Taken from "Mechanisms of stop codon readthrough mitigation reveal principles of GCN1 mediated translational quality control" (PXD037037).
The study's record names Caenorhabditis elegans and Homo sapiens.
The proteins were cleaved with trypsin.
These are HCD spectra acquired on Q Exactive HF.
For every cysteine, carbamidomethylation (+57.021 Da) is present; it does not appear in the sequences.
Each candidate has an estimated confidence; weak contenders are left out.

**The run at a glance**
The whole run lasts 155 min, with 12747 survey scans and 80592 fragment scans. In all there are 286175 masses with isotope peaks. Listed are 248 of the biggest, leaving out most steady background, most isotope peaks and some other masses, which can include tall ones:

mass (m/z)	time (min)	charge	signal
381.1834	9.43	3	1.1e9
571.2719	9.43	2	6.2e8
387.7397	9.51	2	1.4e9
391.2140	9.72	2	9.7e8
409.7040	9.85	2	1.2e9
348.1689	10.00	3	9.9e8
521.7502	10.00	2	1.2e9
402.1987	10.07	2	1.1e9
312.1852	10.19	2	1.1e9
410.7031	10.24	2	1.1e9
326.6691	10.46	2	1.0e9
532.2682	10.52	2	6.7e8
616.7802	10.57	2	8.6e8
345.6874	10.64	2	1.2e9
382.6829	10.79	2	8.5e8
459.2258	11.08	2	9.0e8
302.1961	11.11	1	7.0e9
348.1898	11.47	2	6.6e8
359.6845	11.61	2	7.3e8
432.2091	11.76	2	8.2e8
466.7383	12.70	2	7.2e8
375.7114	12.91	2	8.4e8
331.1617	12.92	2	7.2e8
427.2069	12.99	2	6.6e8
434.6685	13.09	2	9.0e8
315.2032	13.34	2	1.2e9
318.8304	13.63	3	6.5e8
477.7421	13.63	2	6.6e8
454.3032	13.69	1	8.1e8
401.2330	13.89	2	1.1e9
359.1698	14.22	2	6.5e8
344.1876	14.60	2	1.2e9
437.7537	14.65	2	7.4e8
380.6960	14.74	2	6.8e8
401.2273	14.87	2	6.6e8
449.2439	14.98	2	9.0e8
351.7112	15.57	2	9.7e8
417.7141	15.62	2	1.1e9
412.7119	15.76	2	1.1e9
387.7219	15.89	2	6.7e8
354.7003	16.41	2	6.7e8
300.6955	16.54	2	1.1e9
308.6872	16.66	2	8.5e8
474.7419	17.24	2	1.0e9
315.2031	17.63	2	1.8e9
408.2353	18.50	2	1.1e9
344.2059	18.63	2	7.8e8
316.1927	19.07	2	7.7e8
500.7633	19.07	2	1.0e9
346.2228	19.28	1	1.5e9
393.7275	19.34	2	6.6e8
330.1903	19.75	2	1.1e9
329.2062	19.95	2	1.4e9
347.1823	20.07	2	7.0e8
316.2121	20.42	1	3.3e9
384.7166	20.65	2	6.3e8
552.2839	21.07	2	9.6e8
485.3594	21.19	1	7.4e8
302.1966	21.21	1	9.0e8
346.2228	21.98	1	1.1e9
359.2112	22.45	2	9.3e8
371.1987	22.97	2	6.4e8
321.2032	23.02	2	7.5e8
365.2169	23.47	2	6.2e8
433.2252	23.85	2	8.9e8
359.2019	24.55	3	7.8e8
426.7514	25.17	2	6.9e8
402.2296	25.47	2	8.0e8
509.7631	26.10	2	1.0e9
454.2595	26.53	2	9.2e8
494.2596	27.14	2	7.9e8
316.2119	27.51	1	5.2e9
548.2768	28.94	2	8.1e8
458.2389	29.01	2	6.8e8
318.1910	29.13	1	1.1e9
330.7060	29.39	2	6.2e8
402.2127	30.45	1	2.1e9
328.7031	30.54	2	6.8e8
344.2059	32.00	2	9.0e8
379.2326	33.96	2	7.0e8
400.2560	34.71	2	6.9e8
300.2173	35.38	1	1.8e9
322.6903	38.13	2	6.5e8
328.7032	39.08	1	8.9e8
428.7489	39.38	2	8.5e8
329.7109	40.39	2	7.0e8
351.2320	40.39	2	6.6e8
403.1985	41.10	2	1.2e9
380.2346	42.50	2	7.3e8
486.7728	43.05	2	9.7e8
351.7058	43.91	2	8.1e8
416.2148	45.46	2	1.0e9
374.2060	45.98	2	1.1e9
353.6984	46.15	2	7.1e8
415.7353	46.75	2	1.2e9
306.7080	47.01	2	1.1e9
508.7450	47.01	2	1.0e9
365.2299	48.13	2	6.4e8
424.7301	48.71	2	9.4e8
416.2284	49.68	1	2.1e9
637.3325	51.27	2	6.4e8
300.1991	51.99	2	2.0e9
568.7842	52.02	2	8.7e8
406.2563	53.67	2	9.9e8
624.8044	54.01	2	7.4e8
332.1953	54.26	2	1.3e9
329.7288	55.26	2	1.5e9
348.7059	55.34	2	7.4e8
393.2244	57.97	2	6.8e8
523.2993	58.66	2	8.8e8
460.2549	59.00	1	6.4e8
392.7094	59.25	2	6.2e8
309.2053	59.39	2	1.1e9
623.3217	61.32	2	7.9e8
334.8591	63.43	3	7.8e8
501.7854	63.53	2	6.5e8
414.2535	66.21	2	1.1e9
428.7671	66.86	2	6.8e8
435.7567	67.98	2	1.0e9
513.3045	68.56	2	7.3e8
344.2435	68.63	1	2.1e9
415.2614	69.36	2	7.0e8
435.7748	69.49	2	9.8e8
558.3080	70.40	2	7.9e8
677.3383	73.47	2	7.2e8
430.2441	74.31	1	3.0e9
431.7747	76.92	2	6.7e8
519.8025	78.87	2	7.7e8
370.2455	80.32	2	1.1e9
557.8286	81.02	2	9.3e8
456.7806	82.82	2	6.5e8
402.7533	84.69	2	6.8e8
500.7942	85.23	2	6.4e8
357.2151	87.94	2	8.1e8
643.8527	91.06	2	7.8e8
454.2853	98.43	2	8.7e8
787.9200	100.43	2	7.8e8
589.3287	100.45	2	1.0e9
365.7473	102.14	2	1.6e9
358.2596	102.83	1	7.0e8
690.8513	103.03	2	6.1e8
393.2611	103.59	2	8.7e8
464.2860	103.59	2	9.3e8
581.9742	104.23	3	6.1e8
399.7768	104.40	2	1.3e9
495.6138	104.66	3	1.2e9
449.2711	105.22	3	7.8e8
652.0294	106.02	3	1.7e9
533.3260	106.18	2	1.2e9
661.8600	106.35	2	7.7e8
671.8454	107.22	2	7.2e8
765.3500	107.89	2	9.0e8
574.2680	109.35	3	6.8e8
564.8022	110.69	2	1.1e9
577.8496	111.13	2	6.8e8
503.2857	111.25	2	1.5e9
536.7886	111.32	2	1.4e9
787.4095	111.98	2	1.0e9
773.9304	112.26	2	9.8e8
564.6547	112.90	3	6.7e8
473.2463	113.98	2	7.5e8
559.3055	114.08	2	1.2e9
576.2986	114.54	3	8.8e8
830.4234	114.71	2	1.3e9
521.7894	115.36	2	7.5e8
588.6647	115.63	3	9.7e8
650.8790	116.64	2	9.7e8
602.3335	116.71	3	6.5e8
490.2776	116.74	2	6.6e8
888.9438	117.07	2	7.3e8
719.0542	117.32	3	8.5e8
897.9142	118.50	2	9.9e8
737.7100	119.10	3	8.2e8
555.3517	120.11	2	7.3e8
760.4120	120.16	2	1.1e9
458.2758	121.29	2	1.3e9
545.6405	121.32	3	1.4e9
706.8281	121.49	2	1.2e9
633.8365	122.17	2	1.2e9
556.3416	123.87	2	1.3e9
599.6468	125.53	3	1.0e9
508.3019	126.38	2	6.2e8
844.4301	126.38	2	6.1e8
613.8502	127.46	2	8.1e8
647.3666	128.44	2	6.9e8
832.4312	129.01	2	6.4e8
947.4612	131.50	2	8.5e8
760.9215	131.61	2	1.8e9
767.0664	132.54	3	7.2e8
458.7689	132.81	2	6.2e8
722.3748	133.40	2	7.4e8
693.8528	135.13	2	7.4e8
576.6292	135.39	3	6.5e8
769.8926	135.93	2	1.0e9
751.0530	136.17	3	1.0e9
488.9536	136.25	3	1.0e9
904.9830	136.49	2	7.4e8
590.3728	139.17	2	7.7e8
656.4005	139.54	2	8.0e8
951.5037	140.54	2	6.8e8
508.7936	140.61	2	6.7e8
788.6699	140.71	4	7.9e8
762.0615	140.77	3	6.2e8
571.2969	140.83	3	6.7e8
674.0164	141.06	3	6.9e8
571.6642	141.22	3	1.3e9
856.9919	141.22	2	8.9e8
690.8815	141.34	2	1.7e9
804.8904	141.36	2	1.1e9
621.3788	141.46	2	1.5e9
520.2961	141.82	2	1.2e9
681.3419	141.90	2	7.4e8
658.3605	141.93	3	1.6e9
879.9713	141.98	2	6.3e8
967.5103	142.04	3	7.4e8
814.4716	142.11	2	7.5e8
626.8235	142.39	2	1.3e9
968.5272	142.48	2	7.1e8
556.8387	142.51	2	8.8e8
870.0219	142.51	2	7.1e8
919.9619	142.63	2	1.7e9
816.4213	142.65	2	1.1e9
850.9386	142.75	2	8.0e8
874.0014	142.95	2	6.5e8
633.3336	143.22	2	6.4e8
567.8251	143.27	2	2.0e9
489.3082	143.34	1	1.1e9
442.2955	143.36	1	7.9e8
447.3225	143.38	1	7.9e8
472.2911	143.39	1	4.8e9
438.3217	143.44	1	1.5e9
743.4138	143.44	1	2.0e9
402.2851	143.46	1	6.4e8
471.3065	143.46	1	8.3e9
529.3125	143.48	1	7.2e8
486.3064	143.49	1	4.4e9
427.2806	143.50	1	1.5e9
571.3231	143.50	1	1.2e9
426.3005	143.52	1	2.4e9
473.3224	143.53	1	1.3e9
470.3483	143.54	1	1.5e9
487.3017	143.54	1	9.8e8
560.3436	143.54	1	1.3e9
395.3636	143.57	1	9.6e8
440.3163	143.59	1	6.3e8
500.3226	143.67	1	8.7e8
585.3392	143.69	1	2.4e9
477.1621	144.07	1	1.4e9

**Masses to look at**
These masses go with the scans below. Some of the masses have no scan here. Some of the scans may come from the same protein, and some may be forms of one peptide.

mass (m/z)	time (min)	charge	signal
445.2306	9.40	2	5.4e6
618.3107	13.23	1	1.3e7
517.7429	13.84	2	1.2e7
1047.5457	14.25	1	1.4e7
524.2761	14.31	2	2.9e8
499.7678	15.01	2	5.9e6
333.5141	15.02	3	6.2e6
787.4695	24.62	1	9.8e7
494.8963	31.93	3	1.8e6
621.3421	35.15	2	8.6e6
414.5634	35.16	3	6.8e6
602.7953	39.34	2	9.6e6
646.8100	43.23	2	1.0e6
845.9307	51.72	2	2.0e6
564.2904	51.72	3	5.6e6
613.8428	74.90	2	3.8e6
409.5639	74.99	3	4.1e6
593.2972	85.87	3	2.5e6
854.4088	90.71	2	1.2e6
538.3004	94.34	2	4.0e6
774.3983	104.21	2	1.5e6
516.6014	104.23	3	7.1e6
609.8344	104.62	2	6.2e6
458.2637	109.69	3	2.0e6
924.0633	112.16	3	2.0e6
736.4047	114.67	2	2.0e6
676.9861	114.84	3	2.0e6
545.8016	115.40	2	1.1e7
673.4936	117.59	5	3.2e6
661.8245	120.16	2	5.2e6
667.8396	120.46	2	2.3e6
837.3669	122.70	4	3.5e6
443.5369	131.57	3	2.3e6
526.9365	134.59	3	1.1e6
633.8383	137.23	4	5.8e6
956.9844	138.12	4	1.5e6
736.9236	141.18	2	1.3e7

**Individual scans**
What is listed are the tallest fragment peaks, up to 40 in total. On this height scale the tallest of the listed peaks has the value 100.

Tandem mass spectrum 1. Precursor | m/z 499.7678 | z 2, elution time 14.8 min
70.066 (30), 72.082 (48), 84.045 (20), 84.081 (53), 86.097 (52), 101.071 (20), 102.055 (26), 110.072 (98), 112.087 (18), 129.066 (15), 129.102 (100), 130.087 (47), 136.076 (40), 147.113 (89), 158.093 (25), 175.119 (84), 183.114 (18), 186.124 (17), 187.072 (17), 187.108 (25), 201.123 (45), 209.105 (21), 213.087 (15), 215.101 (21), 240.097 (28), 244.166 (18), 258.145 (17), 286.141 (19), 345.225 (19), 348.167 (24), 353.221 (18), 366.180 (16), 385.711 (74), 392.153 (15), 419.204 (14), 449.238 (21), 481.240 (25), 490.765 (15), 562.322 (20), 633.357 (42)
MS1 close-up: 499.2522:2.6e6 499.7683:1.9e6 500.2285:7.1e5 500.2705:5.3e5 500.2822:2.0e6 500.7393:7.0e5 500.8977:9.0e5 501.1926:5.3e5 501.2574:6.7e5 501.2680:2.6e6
Shortlist:
1) EVHALSSGAK, very high, 99%
Protein: Acyl-coenzyme A oxidase acox-3 (acox-3, Q20992)
Labelled peaks:
immonium V: 72.082
immonium E-H2O: 84.045
immonium K-NH3: 84.081
immonium L/I: 86.097
int GA-CO: 101.071
a1: 102.055
immonium H: 110.072
int GA: 129.066
y1-H2O: 129.102
y1-NH3: 130.087
y1: 147.113
a2: 201.123
int HA: 209.105
y3-NH3: 258.145
b3-H2O: 348.167
b3: 366.180
y8^2: 385.711
b4-H2O: 419.204
y5: 449.238
precursor-H2O^2: 490.765
y6: 562.322
y7: 633.357

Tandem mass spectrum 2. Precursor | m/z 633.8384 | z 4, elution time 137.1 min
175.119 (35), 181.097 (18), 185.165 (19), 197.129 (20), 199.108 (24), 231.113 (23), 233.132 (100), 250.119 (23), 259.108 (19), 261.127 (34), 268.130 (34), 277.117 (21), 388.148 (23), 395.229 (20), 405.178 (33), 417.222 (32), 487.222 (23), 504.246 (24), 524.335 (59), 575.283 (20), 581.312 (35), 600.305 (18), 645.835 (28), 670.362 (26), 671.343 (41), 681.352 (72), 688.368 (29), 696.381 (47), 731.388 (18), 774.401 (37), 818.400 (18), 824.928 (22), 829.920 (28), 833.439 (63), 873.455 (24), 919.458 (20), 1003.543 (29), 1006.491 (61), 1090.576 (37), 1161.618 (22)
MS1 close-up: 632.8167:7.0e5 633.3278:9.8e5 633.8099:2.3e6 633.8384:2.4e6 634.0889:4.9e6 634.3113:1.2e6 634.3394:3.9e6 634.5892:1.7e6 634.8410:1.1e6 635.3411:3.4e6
Shortlist:
1) QFEVIAVPTSVAEASGIHGDHLVR, very high, 99%
Protein: Mitochondrial Ribosomal Protein, Large (mrpl-39, Q4W5T0)
Labelled peaks:
y1: 175.119
int PT-H2O: 181.097
int VP: 197.129
int PT: 199.108
b2-NH3: 259.108
int FE: 277.117
b3-NH3: 388.148
b3: 405.178
y7^2: 417.222
b4-NH3: 487.222
b4: 504.246
y4: 524.335
y11^2: 581.312
b5-NH3: 600.305
y12^2: 645.835
b6-H2O: 670.362
b6-NH3: 671.343
y13^2: 681.352
b6: 688.368
y6: 696.381
y15^2: 774.401
y16^2: 824.928
y7: 833.439
y17^2: 873.455
y9: 1003.543
y10: 1090.576
y11: 1161.618

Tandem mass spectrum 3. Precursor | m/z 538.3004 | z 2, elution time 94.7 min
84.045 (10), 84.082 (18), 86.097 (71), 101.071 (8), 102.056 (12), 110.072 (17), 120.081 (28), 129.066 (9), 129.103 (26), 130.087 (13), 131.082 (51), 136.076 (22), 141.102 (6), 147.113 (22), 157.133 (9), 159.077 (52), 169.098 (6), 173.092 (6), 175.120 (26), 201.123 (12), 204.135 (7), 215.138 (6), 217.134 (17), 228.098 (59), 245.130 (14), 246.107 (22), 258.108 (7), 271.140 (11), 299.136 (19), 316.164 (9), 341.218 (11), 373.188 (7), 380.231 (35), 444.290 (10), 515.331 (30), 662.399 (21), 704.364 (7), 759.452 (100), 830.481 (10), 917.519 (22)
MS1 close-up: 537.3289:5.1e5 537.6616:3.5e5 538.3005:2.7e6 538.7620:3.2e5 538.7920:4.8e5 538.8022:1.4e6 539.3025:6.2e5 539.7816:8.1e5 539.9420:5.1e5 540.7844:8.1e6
Shortlist:
1) SASAPFAGVIR, very high, 99%
Protein: Yolk receptor RME-2 (Q9U4E4)
Labelled peaks:
immonium L/I: 86.097
int AG-CO: 101.071
immonium F: 120.081
int AG: 129.066
a2: 131.082
int AP-CO: 141.102
b2: 159.077
int AP: 169.098
y1: 175.120
int PF-CO: 217.134
b3-H2O: 228.098
int PF: 245.130
b3: 246.107
b4-H2O: 299.136
int APF: 316.164
int AGVI: 341.218
int PFAG: 373.188
y7^2: 380.231
y4: 444.290
y5: 515.331
y6: 662.399
y7: 759.452
y8: 830.481
y9: 917.519

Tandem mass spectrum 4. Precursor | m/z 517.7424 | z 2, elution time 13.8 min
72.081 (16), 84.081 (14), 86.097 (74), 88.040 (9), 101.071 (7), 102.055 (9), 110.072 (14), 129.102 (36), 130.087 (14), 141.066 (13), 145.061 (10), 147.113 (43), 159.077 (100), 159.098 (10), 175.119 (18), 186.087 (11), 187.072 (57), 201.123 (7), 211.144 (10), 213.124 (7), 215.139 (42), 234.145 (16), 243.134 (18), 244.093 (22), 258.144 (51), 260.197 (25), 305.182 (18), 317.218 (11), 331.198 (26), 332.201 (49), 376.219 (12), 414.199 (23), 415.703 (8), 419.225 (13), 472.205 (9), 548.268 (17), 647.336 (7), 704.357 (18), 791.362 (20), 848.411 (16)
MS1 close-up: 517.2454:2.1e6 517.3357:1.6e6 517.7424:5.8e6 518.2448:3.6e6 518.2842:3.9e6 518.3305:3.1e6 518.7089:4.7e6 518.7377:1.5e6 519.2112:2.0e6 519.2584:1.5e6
Shortlist:
1) DAGSGVENASK, very high, 99%
Protein: Very long-chain specific acyl-CoA dehydrogenase, mitochondrial (acdh-12, Q19057)
Labelled peaks:
immonium V: 72.081
immonium K-NH3: 84.081
a1: 88.040
immonium E: 102.055
y1-H2O: 129.102
y1-NH3: 130.087
int GS: 145.061
y1: 147.113
a2: 159.077
int NA: 186.087
b2: 187.072
y2: 234.145
b3: 244.093
y3: 305.182
int VENA: 414.199
y9-H2O^2: 415.703
y4: 419.225
y5: 548.268
y6: 647.336
y7: 704.357
y9: 848.411

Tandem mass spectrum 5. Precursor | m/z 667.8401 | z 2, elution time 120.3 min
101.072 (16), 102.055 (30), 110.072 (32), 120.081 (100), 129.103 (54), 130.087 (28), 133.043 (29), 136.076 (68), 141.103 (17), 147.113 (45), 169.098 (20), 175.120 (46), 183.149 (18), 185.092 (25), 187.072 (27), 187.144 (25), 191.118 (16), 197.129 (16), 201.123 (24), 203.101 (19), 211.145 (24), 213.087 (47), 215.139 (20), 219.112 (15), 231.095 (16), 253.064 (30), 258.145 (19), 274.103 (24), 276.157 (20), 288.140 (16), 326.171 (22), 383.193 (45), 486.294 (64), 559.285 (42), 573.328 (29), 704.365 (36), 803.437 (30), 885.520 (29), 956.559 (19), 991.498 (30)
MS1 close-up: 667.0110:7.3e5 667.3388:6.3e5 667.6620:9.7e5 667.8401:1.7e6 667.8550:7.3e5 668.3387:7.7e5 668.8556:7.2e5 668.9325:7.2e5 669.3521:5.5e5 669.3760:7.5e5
Shortlist:
1) ETLGMVMSPLEK, very high, 99%
Protein: Very long-chain specific acyl-CoA dehydrogenase, mitochondrial (acdh-12, Q19057)
Labelled peaks:
a1: 102.055
y1-H2O: 129.103
y1-NH3: 130.087
y1: 147.113
a2: 203.101
b2-H2O: 213.087
b2: 231.095
y2-H2O: 258.145
y2: 276.157
int GMV: 288.140
b3-H2O: 326.171
b4-H2O: 383.193
y4: 486.294
y5: 573.328
y6: 704.365
y7: 803.437
y9: 991.498

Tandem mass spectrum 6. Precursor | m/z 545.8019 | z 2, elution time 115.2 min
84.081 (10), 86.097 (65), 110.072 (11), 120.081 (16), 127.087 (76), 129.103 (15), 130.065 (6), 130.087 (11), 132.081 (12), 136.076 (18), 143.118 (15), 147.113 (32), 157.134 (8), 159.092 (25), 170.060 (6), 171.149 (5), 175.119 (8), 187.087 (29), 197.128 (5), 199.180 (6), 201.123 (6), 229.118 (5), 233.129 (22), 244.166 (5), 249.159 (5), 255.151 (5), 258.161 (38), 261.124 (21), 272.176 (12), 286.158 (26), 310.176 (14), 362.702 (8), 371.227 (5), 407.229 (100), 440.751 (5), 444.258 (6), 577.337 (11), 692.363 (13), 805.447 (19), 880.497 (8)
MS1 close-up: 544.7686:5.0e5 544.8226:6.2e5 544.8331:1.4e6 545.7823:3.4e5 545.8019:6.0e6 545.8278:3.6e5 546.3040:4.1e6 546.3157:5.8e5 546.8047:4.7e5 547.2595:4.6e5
Shortlist:
1) VWIDGIPYK, very high, 99%
Protein: Up-regulated in Daf-2 domain-containing protein (pud-4, M1ZJ62)
Labelled peaks:
immonium K-NH3: 84.081
immonium L/I: 86.097
y1-H2O: 129.103
y1-NH3: 130.087
immonium Y: 136.076
y1: 147.113
immonium W: 159.092
int ID-CO: 201.123
int ID: 229.118
int PY-CO: 233.129
a2: 258.161
int PY: 261.124
b2: 286.158
y2: 310.176
y3: 407.229
y5: 577.337
y6: 692.363
y7: 805.447

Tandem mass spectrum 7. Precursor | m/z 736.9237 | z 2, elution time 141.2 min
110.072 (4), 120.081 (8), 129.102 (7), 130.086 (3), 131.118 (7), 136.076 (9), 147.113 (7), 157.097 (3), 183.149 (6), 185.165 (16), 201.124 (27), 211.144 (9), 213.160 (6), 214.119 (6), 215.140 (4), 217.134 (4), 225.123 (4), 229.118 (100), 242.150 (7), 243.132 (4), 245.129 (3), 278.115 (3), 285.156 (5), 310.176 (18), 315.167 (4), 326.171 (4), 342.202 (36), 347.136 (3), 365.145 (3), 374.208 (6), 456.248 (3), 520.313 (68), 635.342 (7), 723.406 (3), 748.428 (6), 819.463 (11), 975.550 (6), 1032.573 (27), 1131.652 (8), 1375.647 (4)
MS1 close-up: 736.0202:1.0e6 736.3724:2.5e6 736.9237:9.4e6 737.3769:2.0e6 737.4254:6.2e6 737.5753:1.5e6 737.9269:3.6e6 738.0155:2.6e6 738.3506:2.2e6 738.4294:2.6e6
Shortlist:
1) VELVGGVALDPLYK, very high, 99%
Protein: Single-stranded DNA-binding protein, mitochondrial (mtss-1, P34496)
Labelled peaks:
y1-H2O: 129.102
y1-NH3: 130.086
immonium Y: 136.076
y1: 147.113
int VG: 157.097
int PL-CO: 183.149
int LV-CO: 185.165
a2: 201.124
int PL: 211.144
int LV: 213.160
int VGG: 214.119
int EL-CO: 215.140
int EL-H2O: 225.123
b2: 229.118
int EL: 243.132
int GGVA: 285.156
y2: 310.176
int LDP: 326.171
b3: 342.202
int PLY: 374.208
y4: 520.313
y5: 635.342
y6: 748.428
y7: 819.463
y9: 975.550
y10: 1032.573
y11: 1131.652

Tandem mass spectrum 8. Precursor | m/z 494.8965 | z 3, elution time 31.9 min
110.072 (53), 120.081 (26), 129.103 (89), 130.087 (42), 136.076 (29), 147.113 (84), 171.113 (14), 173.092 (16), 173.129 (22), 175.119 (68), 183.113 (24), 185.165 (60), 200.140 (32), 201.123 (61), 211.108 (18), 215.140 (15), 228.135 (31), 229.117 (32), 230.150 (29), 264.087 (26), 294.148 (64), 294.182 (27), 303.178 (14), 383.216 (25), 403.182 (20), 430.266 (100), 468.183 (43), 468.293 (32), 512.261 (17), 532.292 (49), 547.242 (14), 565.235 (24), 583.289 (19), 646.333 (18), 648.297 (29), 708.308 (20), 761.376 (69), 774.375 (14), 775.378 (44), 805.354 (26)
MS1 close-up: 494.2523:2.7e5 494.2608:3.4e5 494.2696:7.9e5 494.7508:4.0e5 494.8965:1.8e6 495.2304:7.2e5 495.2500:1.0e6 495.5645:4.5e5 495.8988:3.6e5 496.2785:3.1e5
Shortlist:
1) HQSDPIPTEDSEK, high, 90%
Protein: Skp1-related protein (skr-2, G5EDD8)
Labelled peaks:
immonium H: 110.072
y1-H2O: 129.103
y1-NH3: 130.087
y1: 147.113
y3-H2O^2: 173.092
y7^2: 403.182
b4: 468.183
b5: 565.235
y6: 708.308
b7: 775.378
y7: 805.354

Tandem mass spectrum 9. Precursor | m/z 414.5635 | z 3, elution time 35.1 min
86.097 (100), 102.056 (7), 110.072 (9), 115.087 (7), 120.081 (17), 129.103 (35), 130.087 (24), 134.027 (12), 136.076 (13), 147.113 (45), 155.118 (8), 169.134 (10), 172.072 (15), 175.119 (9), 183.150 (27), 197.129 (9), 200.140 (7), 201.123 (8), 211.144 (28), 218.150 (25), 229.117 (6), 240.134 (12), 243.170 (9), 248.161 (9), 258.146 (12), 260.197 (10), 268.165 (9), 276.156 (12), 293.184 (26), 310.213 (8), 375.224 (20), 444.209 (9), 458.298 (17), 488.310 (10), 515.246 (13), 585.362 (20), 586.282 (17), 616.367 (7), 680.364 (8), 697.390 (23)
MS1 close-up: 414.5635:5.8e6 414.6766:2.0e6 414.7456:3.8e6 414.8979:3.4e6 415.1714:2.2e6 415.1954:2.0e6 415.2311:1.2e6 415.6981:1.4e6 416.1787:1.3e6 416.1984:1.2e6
Shortlist:
1) KAEDAAAPIVEK, very high, 99%
Protein: Yolk receptor RME-2 (Q9U4E4)
Labelled peaks:
immonium L/I: 86.097
immonium E: 102.056
y1-H2O: 129.103
y1-NH3: 130.087
y1: 147.113
int PI-CO: 183.150
b2: 200.140
int VE-CO: 201.123
int PI: 211.144
int VE: 229.117
int AAP: 240.134
y2-H2O: 258.146
y2: 276.156
y5^2: 293.184
int PIV: 310.213
y3: 375.224
b4: 444.209
y4: 488.310
b5: 515.246
y5: 585.362
b6: 586.282

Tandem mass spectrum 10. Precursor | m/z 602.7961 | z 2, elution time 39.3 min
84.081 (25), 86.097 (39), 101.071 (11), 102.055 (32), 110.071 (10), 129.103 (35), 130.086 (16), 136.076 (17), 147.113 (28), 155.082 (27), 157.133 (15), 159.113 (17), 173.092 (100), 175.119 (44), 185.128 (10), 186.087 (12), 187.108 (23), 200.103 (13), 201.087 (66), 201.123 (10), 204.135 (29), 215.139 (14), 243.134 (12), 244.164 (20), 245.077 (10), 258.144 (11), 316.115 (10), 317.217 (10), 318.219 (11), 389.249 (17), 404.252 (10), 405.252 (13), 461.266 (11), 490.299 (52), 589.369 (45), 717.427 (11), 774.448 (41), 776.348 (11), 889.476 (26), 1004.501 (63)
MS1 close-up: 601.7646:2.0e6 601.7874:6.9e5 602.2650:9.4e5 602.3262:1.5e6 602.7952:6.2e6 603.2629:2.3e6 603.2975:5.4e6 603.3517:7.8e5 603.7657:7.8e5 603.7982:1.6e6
Shortlist:
1) AEDDGQVTTIR, very high, 99%
Protein: Up-regulated in Daf-2 domain-containing protein (pud-4, M1ZJ62)
Labelled peaks:
immonium L/I: 86.097
immonium Q: 101.071
immonium E: 102.055
a2: 173.092
y1: 175.119
int GQ: 186.087
b2: 201.087
int VT: 201.123
int TI: 215.139
int ED: 245.077
b3: 316.115
y3: 389.249
y4: 490.299
y5: 589.369
y6: 717.427
y7: 774.448
y8: 889.476
y9: 1004.501

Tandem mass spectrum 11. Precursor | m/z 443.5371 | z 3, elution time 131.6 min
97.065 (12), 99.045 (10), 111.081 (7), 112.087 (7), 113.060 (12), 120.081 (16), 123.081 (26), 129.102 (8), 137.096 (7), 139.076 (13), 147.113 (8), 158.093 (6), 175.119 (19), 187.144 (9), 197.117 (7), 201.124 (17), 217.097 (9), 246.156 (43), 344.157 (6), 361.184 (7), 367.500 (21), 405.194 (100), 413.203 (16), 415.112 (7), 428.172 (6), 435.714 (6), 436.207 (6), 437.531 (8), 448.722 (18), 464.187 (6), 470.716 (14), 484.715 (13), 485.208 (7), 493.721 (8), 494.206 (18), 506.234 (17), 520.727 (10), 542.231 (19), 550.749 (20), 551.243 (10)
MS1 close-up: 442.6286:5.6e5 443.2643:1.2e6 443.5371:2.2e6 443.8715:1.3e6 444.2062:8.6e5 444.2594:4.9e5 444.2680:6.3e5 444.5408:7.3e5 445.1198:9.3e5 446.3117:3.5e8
Shortlist:
1) DLLWAAPYDAR with a calcium ion in place of two protons (+37.947 Da); the site is not settled, low, 40%
2) none of these, low, 60%
Protein: Cytochrome oxidase c subunit VIb (cox-6b, Q9BL34), if the peptide is right
Labelled peaks:
immonium R-NH3: 112.087
y1-NH3: 158.093
y1: 175.119
a2: 201.124
y2: 246.156
y9^3: 367.500
y10^3: 405.194
precursor-H2O^3: 437.531
y8^2: 494.206
y9-NH3^2: 542.231
y9^2: 550.749

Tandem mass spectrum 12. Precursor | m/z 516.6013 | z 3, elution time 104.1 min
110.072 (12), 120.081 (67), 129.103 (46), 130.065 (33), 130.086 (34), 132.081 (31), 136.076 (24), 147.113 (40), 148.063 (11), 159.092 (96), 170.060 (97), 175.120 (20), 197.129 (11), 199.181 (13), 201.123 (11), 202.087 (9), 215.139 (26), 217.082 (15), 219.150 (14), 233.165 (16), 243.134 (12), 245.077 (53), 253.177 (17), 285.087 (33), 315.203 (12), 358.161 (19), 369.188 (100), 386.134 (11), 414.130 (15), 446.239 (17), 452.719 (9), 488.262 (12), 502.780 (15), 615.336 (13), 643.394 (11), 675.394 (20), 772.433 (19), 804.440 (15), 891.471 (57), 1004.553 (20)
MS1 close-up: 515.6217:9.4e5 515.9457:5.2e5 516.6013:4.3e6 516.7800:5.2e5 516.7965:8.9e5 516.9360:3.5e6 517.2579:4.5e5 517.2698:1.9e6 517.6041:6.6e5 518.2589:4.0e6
Shortlist:
1) WDELLSEGRFPAK, very high, 99%
Protein: Cytochrome oxidase c subunit VIb (cox-6b, Q9BL34)
Labelled peaks:
immonium F: 120.081
y1-H2O: 129.103
y1-NH3: 130.086
y1: 147.113
immonium W: 159.092
y2-NH3: 201.123
y3: 315.203
int DEL: 358.161
y8^2: 446.239
y9^2: 502.780
y11-NH3^2: 615.336
y6: 675.394
y7: 804.440
y8: 891.471
y9: 1004.553

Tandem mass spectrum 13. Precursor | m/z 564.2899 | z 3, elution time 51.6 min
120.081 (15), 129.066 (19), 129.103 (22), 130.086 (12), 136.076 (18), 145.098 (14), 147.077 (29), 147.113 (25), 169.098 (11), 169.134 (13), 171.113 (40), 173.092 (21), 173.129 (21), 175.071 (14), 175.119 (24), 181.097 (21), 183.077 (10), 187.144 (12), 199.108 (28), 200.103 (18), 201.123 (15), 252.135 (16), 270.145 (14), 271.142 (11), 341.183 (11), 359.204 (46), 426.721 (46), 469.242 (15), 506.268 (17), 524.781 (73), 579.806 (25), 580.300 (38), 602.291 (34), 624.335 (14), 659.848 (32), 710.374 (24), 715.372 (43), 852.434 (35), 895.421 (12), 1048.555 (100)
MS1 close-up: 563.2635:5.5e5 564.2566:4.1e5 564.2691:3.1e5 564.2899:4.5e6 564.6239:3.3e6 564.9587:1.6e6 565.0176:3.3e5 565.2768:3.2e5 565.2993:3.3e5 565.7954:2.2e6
Shortlist:
1) SSPTAAQPVHIQDSPR, very high, 99%
Protein: PDZ and LIM domain protein Zasp (alp-1, G5EFL5)
Labelled peaks:
int TA-CO: 145.098
a2: 147.077
int PT-CO: 171.113
int TA: 173.092
b2: 175.071
y1: 175.119
int PT-H2O: 181.097
int PT: 199.108
int AQ: 200.103
int PTA-H2O: 252.135
int PTA: 270.145
int AAQ: 271.142
int PTAA: 341.183
y3: 359.204
y7^2: 426.721
int PTAAQ: 469.242
y14^3: 506.268
y9^2: 524.781
y10-H2O^2: 579.806
y10-NH3^2: 580.300
y5: 602.291
y11^2: 624.335
y12^2: 659.848
y13^2: 710.374
y6: 715.372
y7: 852.434
y9: 1048.555

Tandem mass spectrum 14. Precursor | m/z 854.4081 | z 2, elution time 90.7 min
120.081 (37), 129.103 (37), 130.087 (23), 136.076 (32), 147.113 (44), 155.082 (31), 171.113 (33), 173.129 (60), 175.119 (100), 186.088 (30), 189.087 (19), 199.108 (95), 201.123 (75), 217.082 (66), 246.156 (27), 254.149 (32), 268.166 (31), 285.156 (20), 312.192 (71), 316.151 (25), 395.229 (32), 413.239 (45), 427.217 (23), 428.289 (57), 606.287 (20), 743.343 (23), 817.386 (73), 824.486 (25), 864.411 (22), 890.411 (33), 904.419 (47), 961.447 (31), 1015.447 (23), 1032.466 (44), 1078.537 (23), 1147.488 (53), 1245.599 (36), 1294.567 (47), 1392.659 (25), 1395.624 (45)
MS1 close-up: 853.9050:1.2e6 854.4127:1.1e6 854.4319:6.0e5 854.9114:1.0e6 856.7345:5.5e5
Shortlist:
1) SEVFGNLAFHNESTR, very high, 99%
Protein: Phosphatidylinositol 3,4,5-trisphosphate 3-phosphatase and dual-specificity protein phosphatase daf-18 (daf-18, G5EE01)
Labelled peaks:
immonium F: 120.081
y1: 175.119
a2: 189.087
b2: 217.082
int GNL: 285.156
b3: 316.151
y5: 606.287
y6: 743.343
y7: 890.411
y8: 961.447
y11: 1245.599
y12: 1392.659

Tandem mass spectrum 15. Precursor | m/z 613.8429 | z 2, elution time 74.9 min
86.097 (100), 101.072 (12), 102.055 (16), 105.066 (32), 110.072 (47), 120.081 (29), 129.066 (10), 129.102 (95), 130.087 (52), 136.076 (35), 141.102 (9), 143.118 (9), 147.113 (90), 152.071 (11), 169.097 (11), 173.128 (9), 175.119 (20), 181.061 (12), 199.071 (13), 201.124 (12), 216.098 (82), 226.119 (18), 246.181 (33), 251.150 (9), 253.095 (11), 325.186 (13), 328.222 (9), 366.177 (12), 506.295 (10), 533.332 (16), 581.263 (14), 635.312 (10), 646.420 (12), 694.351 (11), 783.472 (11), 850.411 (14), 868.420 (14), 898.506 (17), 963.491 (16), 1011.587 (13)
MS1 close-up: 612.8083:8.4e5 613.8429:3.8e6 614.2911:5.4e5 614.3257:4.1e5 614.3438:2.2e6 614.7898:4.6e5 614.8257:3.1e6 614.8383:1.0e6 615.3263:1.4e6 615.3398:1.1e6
Shortlist:
1) SQIDHLSSIVK, very high, 99%
Protein: Putative syntaxin-5 (syx-5, Q20797)
Labelled peaks:
immonium L/I: 86.097
immonium Q: 101.072
immonium H: 110.072
y1-H2O: 129.102
y1-NH3: 130.087
y1: 147.113
int LS-CO: 173.128
b2-NH3: 199.071
int LS: 201.124
b2: 216.098
y2: 246.181
int HL: 251.150
int DH: 253.095
int IDH: 366.177
y9^2: 506.295
y5: 533.332
b5: 581.263
y6: 646.420
b6: 694.351
y7: 783.472
b8-H2O: 850.411
b8: 868.420
y8: 898.506
b9-H2O: 963.491
y9: 1011.587

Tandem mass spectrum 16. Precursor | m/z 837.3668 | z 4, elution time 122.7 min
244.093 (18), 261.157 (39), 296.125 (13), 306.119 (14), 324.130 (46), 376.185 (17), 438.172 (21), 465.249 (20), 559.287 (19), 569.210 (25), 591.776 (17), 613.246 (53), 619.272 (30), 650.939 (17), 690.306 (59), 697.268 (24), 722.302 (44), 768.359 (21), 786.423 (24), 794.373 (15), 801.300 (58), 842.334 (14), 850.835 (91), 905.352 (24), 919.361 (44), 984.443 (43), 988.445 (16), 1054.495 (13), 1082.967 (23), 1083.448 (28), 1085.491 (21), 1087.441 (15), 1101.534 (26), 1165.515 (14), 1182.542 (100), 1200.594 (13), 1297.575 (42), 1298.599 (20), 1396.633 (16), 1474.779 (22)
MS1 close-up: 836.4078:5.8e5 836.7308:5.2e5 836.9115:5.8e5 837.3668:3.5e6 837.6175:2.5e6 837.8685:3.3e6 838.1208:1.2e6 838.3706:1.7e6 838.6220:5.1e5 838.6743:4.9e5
Shortlist:
1) GHENMQSSTDFHDDVHLVDPTFFANEDNK, very high, 99%
Protein: Yolk receptor RME-2 (Q9U4E4)
Labelled peaks:
int EN: 244.093
y2: 261.157
b3-H2O: 306.119
b3: 324.130
y3: 376.185
b4: 438.172
int DVHL: 465.249
b5: 569.210
y10^2: 591.776
b16^3: 613.246
y5: 619.272
b17^3: 650.939
y6: 690.306
b6: 697.268
b19^3: 722.302
b14^2: 801.300
b15-NH3^2: 842.334
b15^2: 850.835
b16^2: 919.361
y8: 984.443
y17^2: 988.445
b19^2: 1082.967
y9: 1085.491
y10-NH3: 1165.515
y10: 1182.542
y11: 1297.575
y12: 1396.633

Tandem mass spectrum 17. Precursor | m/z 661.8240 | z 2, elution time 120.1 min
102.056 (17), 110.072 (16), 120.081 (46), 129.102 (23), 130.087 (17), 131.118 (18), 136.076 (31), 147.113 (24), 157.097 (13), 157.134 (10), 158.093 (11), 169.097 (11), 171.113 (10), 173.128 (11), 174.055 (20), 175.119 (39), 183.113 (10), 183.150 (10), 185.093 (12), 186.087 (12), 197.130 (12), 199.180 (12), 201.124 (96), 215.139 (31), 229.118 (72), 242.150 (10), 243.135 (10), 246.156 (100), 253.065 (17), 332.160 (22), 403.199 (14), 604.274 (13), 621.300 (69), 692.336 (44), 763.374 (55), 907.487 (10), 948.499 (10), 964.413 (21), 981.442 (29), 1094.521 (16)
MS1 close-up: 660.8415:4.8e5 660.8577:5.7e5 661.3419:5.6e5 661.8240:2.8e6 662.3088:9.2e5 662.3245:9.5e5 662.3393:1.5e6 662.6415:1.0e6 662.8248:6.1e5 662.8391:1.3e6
Shortlist:
1) DLLW(diox)AAPYDAR, high, 90%
Protein: Cytochrome oxidase c subunit VIb (cox-6b, Q9BL34)
Labelled peaks:
immonium Y: 136.076
y1-NH3: 158.093
int AP: 169.097
y1: 175.119
a2: 201.124
b2: 229.118
y2: 246.156
int LW(diox): 332.160
int LW(diox)A: 403.199
y5-NH3: 604.274
y5: 621.300
y6: 692.336
y7: 763.374
y8-NH3: 964.413
y8: 981.442
y9: 1094.521

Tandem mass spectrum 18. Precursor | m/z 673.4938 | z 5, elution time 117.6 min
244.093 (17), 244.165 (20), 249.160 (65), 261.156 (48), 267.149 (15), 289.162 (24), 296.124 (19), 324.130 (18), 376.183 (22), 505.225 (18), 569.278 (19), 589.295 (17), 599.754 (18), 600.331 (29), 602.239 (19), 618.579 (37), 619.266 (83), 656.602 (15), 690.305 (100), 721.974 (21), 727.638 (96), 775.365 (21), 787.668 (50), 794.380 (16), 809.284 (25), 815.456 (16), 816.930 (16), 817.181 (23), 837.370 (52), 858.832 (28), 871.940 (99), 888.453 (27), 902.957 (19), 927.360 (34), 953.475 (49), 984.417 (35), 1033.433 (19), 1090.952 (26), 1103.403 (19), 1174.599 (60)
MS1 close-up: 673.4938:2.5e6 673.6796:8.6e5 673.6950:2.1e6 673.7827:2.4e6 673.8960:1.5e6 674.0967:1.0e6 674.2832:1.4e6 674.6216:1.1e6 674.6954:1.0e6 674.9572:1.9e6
Shortlist:
1) GHENM(ox)QSSTDFHDDVHLVDPTFFANEDNK picked at isotope +1, high, 85%
2) none of these, very low, 15%
Protein: Yolk receptor RME-2 (Q9U4E4)
Labelled peaks:
int EN: 244.093
y2: 261.156
b3: 324.130
y3: 376.183
y4: 505.225
y5-NH3: 602.239
b16^3: 618.579
y5: 619.266
y6: 690.305
b19^3: 727.638
y7: 837.370
b15^2: 858.832
b16^2: 927.360
b18^2: 1033.433
b19^2: 1090.952
b10: 1103.403

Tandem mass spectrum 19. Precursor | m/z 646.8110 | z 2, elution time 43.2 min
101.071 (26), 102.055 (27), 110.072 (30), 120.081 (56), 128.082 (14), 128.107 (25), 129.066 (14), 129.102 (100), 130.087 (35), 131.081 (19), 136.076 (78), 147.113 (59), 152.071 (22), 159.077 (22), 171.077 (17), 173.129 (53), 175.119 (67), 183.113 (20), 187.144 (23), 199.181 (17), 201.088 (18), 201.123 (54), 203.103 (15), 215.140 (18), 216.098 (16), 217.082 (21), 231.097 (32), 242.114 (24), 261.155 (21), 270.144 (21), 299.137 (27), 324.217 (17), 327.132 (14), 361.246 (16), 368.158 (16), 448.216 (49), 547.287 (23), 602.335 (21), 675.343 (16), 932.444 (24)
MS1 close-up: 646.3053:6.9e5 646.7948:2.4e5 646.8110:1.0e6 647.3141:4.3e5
Shortlist:
1) KTDGSIQDWDK, low, 60%
2) none of these, low, 40%
Protein: Skp1-related protein (skr-2, G5EDD8), if the peptide is right
Labelled peaks:
immonium Q: 101.071
y1-H2O: 129.102
y1-NH3: 130.087
y1: 147.113
y3: 448.216

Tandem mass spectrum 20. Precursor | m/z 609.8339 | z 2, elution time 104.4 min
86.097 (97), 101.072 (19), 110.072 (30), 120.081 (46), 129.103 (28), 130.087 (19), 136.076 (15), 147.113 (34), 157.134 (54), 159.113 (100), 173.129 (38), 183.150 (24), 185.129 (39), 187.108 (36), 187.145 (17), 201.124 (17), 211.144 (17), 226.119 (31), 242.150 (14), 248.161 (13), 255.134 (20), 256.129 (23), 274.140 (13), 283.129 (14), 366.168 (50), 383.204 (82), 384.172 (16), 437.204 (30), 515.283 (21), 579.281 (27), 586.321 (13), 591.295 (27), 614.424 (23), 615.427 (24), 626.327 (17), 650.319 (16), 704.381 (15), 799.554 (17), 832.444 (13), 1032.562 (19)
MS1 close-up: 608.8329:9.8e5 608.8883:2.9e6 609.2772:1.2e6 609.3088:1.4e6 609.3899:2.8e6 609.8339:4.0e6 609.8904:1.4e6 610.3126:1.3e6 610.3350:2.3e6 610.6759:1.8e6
Shortlist:
1) SVSIQLDDITK, very high, 99%
Protein: Si:ch211-1a19.3 (CELE_T20F10.2, O18092)
Labelled peaks:
immonium L/I: 86.097
immonium Q: 101.072
y1-H2O: 129.103
y1-NH3: 130.087
y1: 147.113
a2: 159.113
b2: 187.108
y2: 248.161
b3-H2O: 256.129
b3: 274.140
b5: 515.283
y5: 591.295
y6: 704.381
y7: 832.444
y9: 1032.562

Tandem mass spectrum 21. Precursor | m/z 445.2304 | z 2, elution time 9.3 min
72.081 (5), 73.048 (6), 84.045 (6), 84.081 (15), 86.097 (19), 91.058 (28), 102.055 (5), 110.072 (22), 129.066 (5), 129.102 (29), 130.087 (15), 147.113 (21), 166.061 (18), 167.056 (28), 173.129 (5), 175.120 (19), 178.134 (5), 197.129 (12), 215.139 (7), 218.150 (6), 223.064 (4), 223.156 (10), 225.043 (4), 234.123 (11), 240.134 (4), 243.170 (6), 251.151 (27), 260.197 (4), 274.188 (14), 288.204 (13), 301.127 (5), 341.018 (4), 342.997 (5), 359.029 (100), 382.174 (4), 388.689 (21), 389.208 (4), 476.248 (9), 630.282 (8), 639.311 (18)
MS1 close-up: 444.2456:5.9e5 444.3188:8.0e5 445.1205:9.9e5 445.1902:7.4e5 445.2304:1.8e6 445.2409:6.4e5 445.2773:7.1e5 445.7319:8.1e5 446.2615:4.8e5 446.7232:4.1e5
Shortlist:
1) LHYSGGQK, very high, 99%
Protein: Single-stranded DNA-binding protein, mitochondrial (mtss-1, P34496)
Labelled peaks:
immonium Q-NH3: 84.045
immonium K-NH3: 84.081
immonium L/I: 86.097
immonium H: 110.072
y1-H2O: 129.102
y1-NH3: 130.087
y1: 147.113
a2: 223.156
b2: 251.151
y7^2: 388.689
y5: 476.248
y6: 639.311

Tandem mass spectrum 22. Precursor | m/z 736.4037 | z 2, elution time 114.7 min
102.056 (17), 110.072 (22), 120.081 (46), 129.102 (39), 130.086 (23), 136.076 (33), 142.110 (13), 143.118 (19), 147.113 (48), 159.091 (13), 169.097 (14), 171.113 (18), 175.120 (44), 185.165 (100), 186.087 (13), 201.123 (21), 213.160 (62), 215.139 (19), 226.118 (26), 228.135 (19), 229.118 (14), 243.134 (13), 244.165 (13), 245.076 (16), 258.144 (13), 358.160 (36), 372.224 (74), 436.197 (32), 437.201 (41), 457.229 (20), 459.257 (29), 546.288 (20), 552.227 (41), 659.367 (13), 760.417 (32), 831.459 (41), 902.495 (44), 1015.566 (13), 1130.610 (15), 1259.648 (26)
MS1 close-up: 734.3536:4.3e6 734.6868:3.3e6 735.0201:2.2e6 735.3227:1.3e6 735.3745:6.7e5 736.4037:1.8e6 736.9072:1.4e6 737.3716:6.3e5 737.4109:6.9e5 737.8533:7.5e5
Shortlist:
1) VLEDLAATLSSPQK, very high, 99%
Protein: Abnormal embryogenesis protein 30 (emb-30, P34441)
Labelled peaks:
immonium E: 102.056
y1-H2O: 129.102
y1-NH3: 130.086
y1: 147.113
a2: 185.165
int LS: 201.123
b2: 213.160
int TL: 215.139
int PQ: 226.118
int DL: 229.118
int LE: 243.134
int ED: 245.076
y2-NH3: 258.144
int LED: 358.160
y3: 372.224
b4: 457.229
y4: 459.257
y5: 546.288
y6: 659.367
y7: 760.417
y8: 831.459
y9: 902.495
y11: 1130.610
y12: 1259.648

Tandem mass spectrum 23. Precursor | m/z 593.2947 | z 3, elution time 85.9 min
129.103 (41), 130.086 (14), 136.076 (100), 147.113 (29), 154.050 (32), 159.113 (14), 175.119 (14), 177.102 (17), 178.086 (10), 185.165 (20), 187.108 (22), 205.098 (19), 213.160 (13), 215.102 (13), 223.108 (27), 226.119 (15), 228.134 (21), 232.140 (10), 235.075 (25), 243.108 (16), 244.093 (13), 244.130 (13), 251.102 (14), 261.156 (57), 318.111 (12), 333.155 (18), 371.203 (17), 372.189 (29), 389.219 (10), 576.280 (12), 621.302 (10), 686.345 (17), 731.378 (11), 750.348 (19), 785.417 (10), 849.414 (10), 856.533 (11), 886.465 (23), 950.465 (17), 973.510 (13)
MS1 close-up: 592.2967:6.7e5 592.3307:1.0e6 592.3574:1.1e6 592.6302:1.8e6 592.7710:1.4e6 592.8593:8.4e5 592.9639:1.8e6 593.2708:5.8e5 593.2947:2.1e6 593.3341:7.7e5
Shortlist:
1) HEM(ox)LSESVQFNQLAK picked at isotope +1, very low, 25%
2) none of these, moderate, 75%
Protein: Putative syntaxin-5 (syx-5, Q20797), if the peptide is right
Labelled peaks:
y1-H2O: 129.103
y1-NH3: 130.086
y1: 147.113

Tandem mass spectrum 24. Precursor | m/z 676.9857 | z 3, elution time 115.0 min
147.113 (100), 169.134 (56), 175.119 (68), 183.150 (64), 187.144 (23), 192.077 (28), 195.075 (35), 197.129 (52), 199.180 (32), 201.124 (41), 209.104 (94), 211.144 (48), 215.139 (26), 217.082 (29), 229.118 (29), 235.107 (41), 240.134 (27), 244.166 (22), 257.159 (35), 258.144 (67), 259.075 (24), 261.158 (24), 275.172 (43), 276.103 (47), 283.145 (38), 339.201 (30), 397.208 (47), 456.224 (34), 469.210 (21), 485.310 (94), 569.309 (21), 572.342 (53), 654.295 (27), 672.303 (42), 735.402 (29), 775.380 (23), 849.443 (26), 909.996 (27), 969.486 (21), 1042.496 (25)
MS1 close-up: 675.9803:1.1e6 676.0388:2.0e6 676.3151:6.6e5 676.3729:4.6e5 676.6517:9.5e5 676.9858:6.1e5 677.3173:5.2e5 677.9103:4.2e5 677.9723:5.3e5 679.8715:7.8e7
Shortlist:
1) QM(ox)PLADFTDGSNYSPIQK picked at isotope +1, high, 90%
Protein: Yolk receptor RME-2 (Q9U4E4)
Labelled peaks:
y1: 147.113
y2-H2O: 257.159
y2-NH3: 258.144
b2-NH3: 259.075
y2: 275.172
b2: 276.103
int PIQ: 339.201
int PLAD: 397.208
b4-NH3: 469.210
y4: 485.310
y5: 572.342
b6-H2O: 654.295
b6: 672.303
y6: 735.402
y7: 849.443

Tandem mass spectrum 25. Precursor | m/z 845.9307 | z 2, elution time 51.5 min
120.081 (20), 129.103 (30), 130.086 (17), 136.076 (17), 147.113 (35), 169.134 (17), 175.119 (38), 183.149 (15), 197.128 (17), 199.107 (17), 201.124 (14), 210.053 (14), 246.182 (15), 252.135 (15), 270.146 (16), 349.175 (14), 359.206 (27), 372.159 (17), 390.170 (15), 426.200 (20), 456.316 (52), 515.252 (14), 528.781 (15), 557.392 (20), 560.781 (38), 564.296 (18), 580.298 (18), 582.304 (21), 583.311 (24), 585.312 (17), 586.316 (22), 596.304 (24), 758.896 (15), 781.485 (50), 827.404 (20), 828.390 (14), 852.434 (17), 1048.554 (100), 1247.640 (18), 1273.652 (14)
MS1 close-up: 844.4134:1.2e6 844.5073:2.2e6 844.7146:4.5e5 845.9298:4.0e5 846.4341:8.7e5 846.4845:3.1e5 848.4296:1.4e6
Same neutral mass as scan 13, in a different charge state and at about the same time. Shared peaks include scan 13's y1, y3, y7 and y9.
Shortlist:
1) SSPTAAQPVHIQDSPR, high, 90%
Protein: PDZ and LIM domain protein Zasp (alp-1, G5EFL5)
Labelled peaks:
y1: 175.119
int PTA-H2O: 252.135
int PTA: 270.146
y3: 359.206
b5-H2O: 426.200
b6: 515.252
y10-NH3^2: 580.298
y14^2: 758.896
y7: 852.434
y9: 1048.554
y11: 1247.640

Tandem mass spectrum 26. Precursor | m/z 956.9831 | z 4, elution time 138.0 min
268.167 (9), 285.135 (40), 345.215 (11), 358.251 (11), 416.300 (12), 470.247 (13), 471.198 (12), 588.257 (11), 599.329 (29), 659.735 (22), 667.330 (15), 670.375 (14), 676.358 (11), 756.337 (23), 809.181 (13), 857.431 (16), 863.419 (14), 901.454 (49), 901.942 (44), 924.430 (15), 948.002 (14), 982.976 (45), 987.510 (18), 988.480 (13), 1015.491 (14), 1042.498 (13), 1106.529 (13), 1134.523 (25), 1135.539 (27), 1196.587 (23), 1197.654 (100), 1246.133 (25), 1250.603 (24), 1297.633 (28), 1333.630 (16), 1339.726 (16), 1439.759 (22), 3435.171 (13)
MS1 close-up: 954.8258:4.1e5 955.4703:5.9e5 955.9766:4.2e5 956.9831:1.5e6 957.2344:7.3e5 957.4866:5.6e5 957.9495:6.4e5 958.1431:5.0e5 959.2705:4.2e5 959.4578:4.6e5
Shortlist:
1) HFADDAVLVEVHPSVGGAYFSSVNQPLQDQAEIRK picked at isotope +1, high, 90%
Protein: Mitochondrial Ribosomal Protein, Large (mrpl-39, Q4W5T0)
Labelled peaks:
b2: 285.135
y3: 416.300
b4: 471.198
y10^2: 599.329
b12^2: 667.330
b7: 756.337
b18^2: 901.454
b19^2: 982.976
y8: 987.510
b22-H2O^2: 1134.523
b11: 1196.587
y10: 1197.654
y23^2: 1246.133
b12: 1333.630
y12: 1439.759

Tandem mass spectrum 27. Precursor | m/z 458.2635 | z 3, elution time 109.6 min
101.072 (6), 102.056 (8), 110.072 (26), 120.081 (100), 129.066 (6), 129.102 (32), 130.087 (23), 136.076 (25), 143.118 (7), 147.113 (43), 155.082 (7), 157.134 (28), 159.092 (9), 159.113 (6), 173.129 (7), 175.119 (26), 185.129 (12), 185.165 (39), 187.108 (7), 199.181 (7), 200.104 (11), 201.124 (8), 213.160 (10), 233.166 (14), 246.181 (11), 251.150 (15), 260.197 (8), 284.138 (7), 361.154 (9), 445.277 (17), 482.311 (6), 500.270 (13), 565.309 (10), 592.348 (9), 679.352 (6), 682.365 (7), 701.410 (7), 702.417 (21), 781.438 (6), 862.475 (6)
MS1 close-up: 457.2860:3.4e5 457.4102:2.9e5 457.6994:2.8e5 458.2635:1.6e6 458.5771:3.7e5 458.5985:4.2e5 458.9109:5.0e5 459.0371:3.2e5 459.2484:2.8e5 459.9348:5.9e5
Shortlist:
1) LFLHGNVFGAAVK, very high, 99%
Protein: Acyl-coenzyme A oxidase acox-3 (acox-3, Q20992)
Labelled peaks:
int GA-CO: 101.072
immonium H: 110.072
immonium F: 120.081
int GA: 129.066
y1-H2O: 129.102
y1-NH3: 130.087
y1: 147.113
y3^2: 159.113
int GAA: 200.104
a2: 233.166
y2: 246.181
int LH: 251.150
y5: 445.277
y10^2: 500.270
y6: 592.348
b6: 682.365
b7: 781.438
y9: 862.475

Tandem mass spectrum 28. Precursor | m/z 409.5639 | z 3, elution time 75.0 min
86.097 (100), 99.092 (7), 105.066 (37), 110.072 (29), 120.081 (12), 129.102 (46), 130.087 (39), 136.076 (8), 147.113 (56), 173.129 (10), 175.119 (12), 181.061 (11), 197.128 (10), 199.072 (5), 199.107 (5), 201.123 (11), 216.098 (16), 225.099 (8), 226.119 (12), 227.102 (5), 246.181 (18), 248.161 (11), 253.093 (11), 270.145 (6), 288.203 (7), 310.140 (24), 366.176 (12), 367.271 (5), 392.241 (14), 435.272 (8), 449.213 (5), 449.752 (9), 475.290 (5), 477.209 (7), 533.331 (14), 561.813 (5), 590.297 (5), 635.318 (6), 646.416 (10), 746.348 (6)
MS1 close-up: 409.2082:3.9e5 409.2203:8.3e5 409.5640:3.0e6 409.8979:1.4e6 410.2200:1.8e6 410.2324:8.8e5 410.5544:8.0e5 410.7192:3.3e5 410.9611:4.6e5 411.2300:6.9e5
Same neutral mass as scan 15, in a different charge state and at about the same time. The peaks in common include scan 15's b2, y1, y2, y5 and y6.
Shortlist:
1) SQIDHLSSIVK, very high, 99%
Protein: Putative syntaxin-5 (syx-5, Q20797)
Labelled peaks:
immonium L/I: 86.097
immonium H: 110.072
y1-H2O: 129.102
y1-NH3: 130.087
y1: 147.113
int LS-CO: 173.129
b2-NH3: 199.072
int LS: 201.123
b2: 216.098
int DH-CO: 225.099
y2: 246.181
int DH: 253.093
int IDH: 366.176
y7^2: 392.241
y8^2: 449.752
y5: 533.331
y10-NH3^2: 561.813
y6: 646.416

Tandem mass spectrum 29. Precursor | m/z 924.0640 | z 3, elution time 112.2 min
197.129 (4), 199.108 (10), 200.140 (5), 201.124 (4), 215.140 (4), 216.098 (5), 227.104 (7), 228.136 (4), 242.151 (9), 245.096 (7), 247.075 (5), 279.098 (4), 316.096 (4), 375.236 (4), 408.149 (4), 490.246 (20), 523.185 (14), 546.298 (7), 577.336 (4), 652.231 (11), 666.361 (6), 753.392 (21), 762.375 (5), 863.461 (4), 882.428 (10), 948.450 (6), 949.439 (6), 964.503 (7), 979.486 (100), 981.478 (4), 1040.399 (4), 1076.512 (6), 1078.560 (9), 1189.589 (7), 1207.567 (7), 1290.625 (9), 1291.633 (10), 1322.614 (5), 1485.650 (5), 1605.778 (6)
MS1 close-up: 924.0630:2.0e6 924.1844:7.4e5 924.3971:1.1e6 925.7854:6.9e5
Shortlist:
1) MDSSPTSYGNPM(ox)YDEVPESSTGFVR picked at isotope +1, moderate, 75%
2) MDSSPTSYGNP(ox)MYDEVPESSTGFVR picked at isotope +1, very low, 10%
3) none of these, very low, 15%
Protein: Yolk receptor RME-2 (Q9U4E4)
Labelled peaks for the first candidate:
int VP: 197.129
int PT: 199.108
int PE: 227.104
int PM(ox): 245.096
b2: 247.075
int YD: 279.098
b3-H2O: 316.096
y9^2: 490.246
int PM(ox)YD: 523.185
int PM(ox)YDE: 652.231
y6: 666.361
y7: 753.392
y8: 882.428
y9: 979.486
b10: 1040.399
y10: 1078.560
y11-H2O: 1189.589
y12: 1322.614

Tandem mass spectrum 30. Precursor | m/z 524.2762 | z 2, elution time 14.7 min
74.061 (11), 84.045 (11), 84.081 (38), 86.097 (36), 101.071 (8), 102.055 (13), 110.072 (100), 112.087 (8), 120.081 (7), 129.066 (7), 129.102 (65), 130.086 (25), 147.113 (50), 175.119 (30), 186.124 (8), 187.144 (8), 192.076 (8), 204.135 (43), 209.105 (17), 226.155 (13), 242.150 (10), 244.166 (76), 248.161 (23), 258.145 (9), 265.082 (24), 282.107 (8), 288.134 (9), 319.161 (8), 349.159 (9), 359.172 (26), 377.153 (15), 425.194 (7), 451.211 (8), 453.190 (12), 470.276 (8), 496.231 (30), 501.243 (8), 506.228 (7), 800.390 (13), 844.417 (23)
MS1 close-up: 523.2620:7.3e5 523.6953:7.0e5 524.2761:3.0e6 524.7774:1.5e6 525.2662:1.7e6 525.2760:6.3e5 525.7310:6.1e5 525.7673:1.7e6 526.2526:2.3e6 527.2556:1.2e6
Shortlist:
1) TRAELSADGK, high, 90%
Protein: Very long-chain specific acyl-CoA dehydrogenase, mitochondrial (acdh-12, Q19057)
Labelled peaks:
a1: 74.061
immonium E-H2O: 84.045
immonium K-NH3: 84.081
immonium L/I: 86.097
immonium E: 102.055
immonium R-NH3: 112.087
y1-H2O: 129.102
y1-NH3: 130.086
y1: 147.113
y2-H2O: 186.124
y2: 204.135
y3: 319.161
b8: 844.417

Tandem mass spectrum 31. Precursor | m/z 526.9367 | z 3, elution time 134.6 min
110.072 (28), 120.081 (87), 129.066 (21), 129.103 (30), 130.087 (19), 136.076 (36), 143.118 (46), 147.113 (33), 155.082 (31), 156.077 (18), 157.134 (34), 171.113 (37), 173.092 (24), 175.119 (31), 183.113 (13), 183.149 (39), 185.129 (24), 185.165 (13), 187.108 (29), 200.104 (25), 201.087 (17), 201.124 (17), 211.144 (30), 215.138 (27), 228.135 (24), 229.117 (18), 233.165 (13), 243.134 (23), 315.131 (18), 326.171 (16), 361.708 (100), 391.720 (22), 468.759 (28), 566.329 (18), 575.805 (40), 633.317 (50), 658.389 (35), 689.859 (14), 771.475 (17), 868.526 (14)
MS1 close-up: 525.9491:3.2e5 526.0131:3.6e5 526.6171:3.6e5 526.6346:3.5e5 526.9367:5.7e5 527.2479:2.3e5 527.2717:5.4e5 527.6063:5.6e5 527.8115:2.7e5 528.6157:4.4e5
Shortlist:
1) EALDVDVDFRFPR, high, 95%
Protein: Mitochondrial Ribosomal Protein, Large (mrpl-39, Q4W5T0)
Labelled peaks:
immonium F: 120.081
a2: 173.092
y1: 175.119
b2: 201.087
y5^2: 361.708
y7^2: 468.759
y9^2: 575.805
y10^2: 633.317
y11^2: 689.859

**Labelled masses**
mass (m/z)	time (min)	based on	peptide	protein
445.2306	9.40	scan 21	LHYSGGQK	mtss-1
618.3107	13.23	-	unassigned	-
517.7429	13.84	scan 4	DAGSGVENASK	acdh-12
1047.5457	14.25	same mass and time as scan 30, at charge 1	TRAELSADGK	acdh-12
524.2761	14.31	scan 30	TRAELSADGK	acdh-12
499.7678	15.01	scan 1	EVHALSSGAK	acox-3
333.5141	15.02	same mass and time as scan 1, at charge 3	EVHALSSGAK	acox-3
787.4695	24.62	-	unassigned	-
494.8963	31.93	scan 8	HQSDPIPTEDSEK	skr-2
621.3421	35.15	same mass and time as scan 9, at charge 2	KAEDAAAPIVEK	Yolk receptor RME-2 (Q9U4E4)
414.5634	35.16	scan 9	KAEDAAAPIVEK	Yolk receptor RME-2 (Q9U4E4)
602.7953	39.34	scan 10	AEDDGQVTTIR	pud-4
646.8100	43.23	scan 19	KTDGSIQDWDK (uncertain)	skr-2, if the peptide is right
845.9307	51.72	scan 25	SSPTAAQPVHIQDSPR	alp-1
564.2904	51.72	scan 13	SSPTAAQPVHIQDSPR	alp-1
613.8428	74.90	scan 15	SQIDHLSSIVK	syx-5
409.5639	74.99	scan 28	SQIDHLSSIVK	syx-5
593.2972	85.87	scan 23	HEM(ox)LSESVQFNQLAK picked at isotope +1 (only a guess)	syx-5, if the peptide is right
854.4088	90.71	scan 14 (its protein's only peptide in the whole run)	SEVFGNLAFHNESTR	daf-18 (rests on one peptide)
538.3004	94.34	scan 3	SASAPFAGVIR	Yolk receptor RME-2 (Q9U4E4)
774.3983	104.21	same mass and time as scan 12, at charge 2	WDELLSEGRFPAK	cox-6b
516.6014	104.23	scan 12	WDELLSEGRFPAK	cox-6b
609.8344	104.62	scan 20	SVSIQLDDITK	Si:ch211-1a19.3 (O18092)
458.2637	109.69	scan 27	LFLHGNVFGAAVK	acox-3
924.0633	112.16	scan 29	MDSSPTSYGNPM(ox)YDEVPESSTGFVR picked at isotope +1 (site uncertain)	Yolk receptor RME-2 (Q9U4E4)
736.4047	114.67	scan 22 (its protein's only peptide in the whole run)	VLEDLAATLSSPQK	emb-30 (rests on one peptide)
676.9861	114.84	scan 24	QM(ox)PLADFTDGSNYSPIQK picked at isotope +1	Yolk receptor RME-2 (Q9U4E4)
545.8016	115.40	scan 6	VWIDGIPYK	pud-4
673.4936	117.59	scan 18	GHENM(ox)QSSTDFHDDVHLVDPTFFANEDNK picked at isotope +1	Yolk receptor RME-2 (Q9U4E4)
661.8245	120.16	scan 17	DLLW(diox)AAPYDAR	cox-6b
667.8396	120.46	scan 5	ETLGMVMSPLEK	acdh-12
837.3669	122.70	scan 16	GHENMQSSTDFHDDVHLVDPTFFANEDNK	Yolk receptor RME-2 (Q9U4E4)
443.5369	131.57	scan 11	DLLWAAPYDAR + a calcium ion in place of two protons (+37.947 Da) (site open) (only a guess)	cox-6b, if the peptide is right
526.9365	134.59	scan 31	EALDVDVDFRFPR	mrpl-39
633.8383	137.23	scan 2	QFEVIAVPTSVAEASGIHGDHLVR	mrpl-39
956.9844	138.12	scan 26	HFADDAVLVEVHPSVGGAYFSSVNQPLQDQAEIRK picked at isotope +1	mrpl-39
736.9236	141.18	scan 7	VELVGGVALDPLYK	mtss-1

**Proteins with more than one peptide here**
- Scans 1 and 27: 2 peptides of Acyl-coenzyme A oxidase acox-3 (acox-3, Q20992). These scans cover residues 103-115 and 381-390 of its 667 residues.
- Scans 2, 26 and 31: 3 peptides of Mitochondrial Ribosomal Protein, Large (mrpl-39, Q4W5T0). These scans cover residues 88-122, 152-164 and 205-228 of its 295 residues.
- Scans 3, 9, 16, 18, 24 and 29: 5 peptides of Yolk receptor RME-2 (Q9U4E4). These scans cover residues 175-203, 400-417, 834-845 and 883-918 of its 925 residues.
- Scans 4, 5 and 30: 3 peptides of Very long-chain specific acyl-CoA dehydrogenase, mitochondrial (acdh-12, Q19057). These scans cover residues 69-80, 199-208 and 578-588 of its 613 residues.
- Scans 6 and 10: 2 peptides of Up-regulated in Daf-2 domain-containing protein (pud-4, M1ZJ62). These scans cover residues 99-107 and 123-133 of its 162 residues.
- Scans 7 and 21: 2 peptides of Single-stranded DNA-binding protein, mitochondrial (mtss-1, P34496). These scans cover residues 57-70 and 131-138 of its 170 residues.
- Scans 12 and 17: 2 peptides of Cytochrome oxidase c subunit VIb (cox-6b, Q9BL34). These scans cover residues 46-56 and 106-118 of its 121 residues. Scan 11 may belong here too.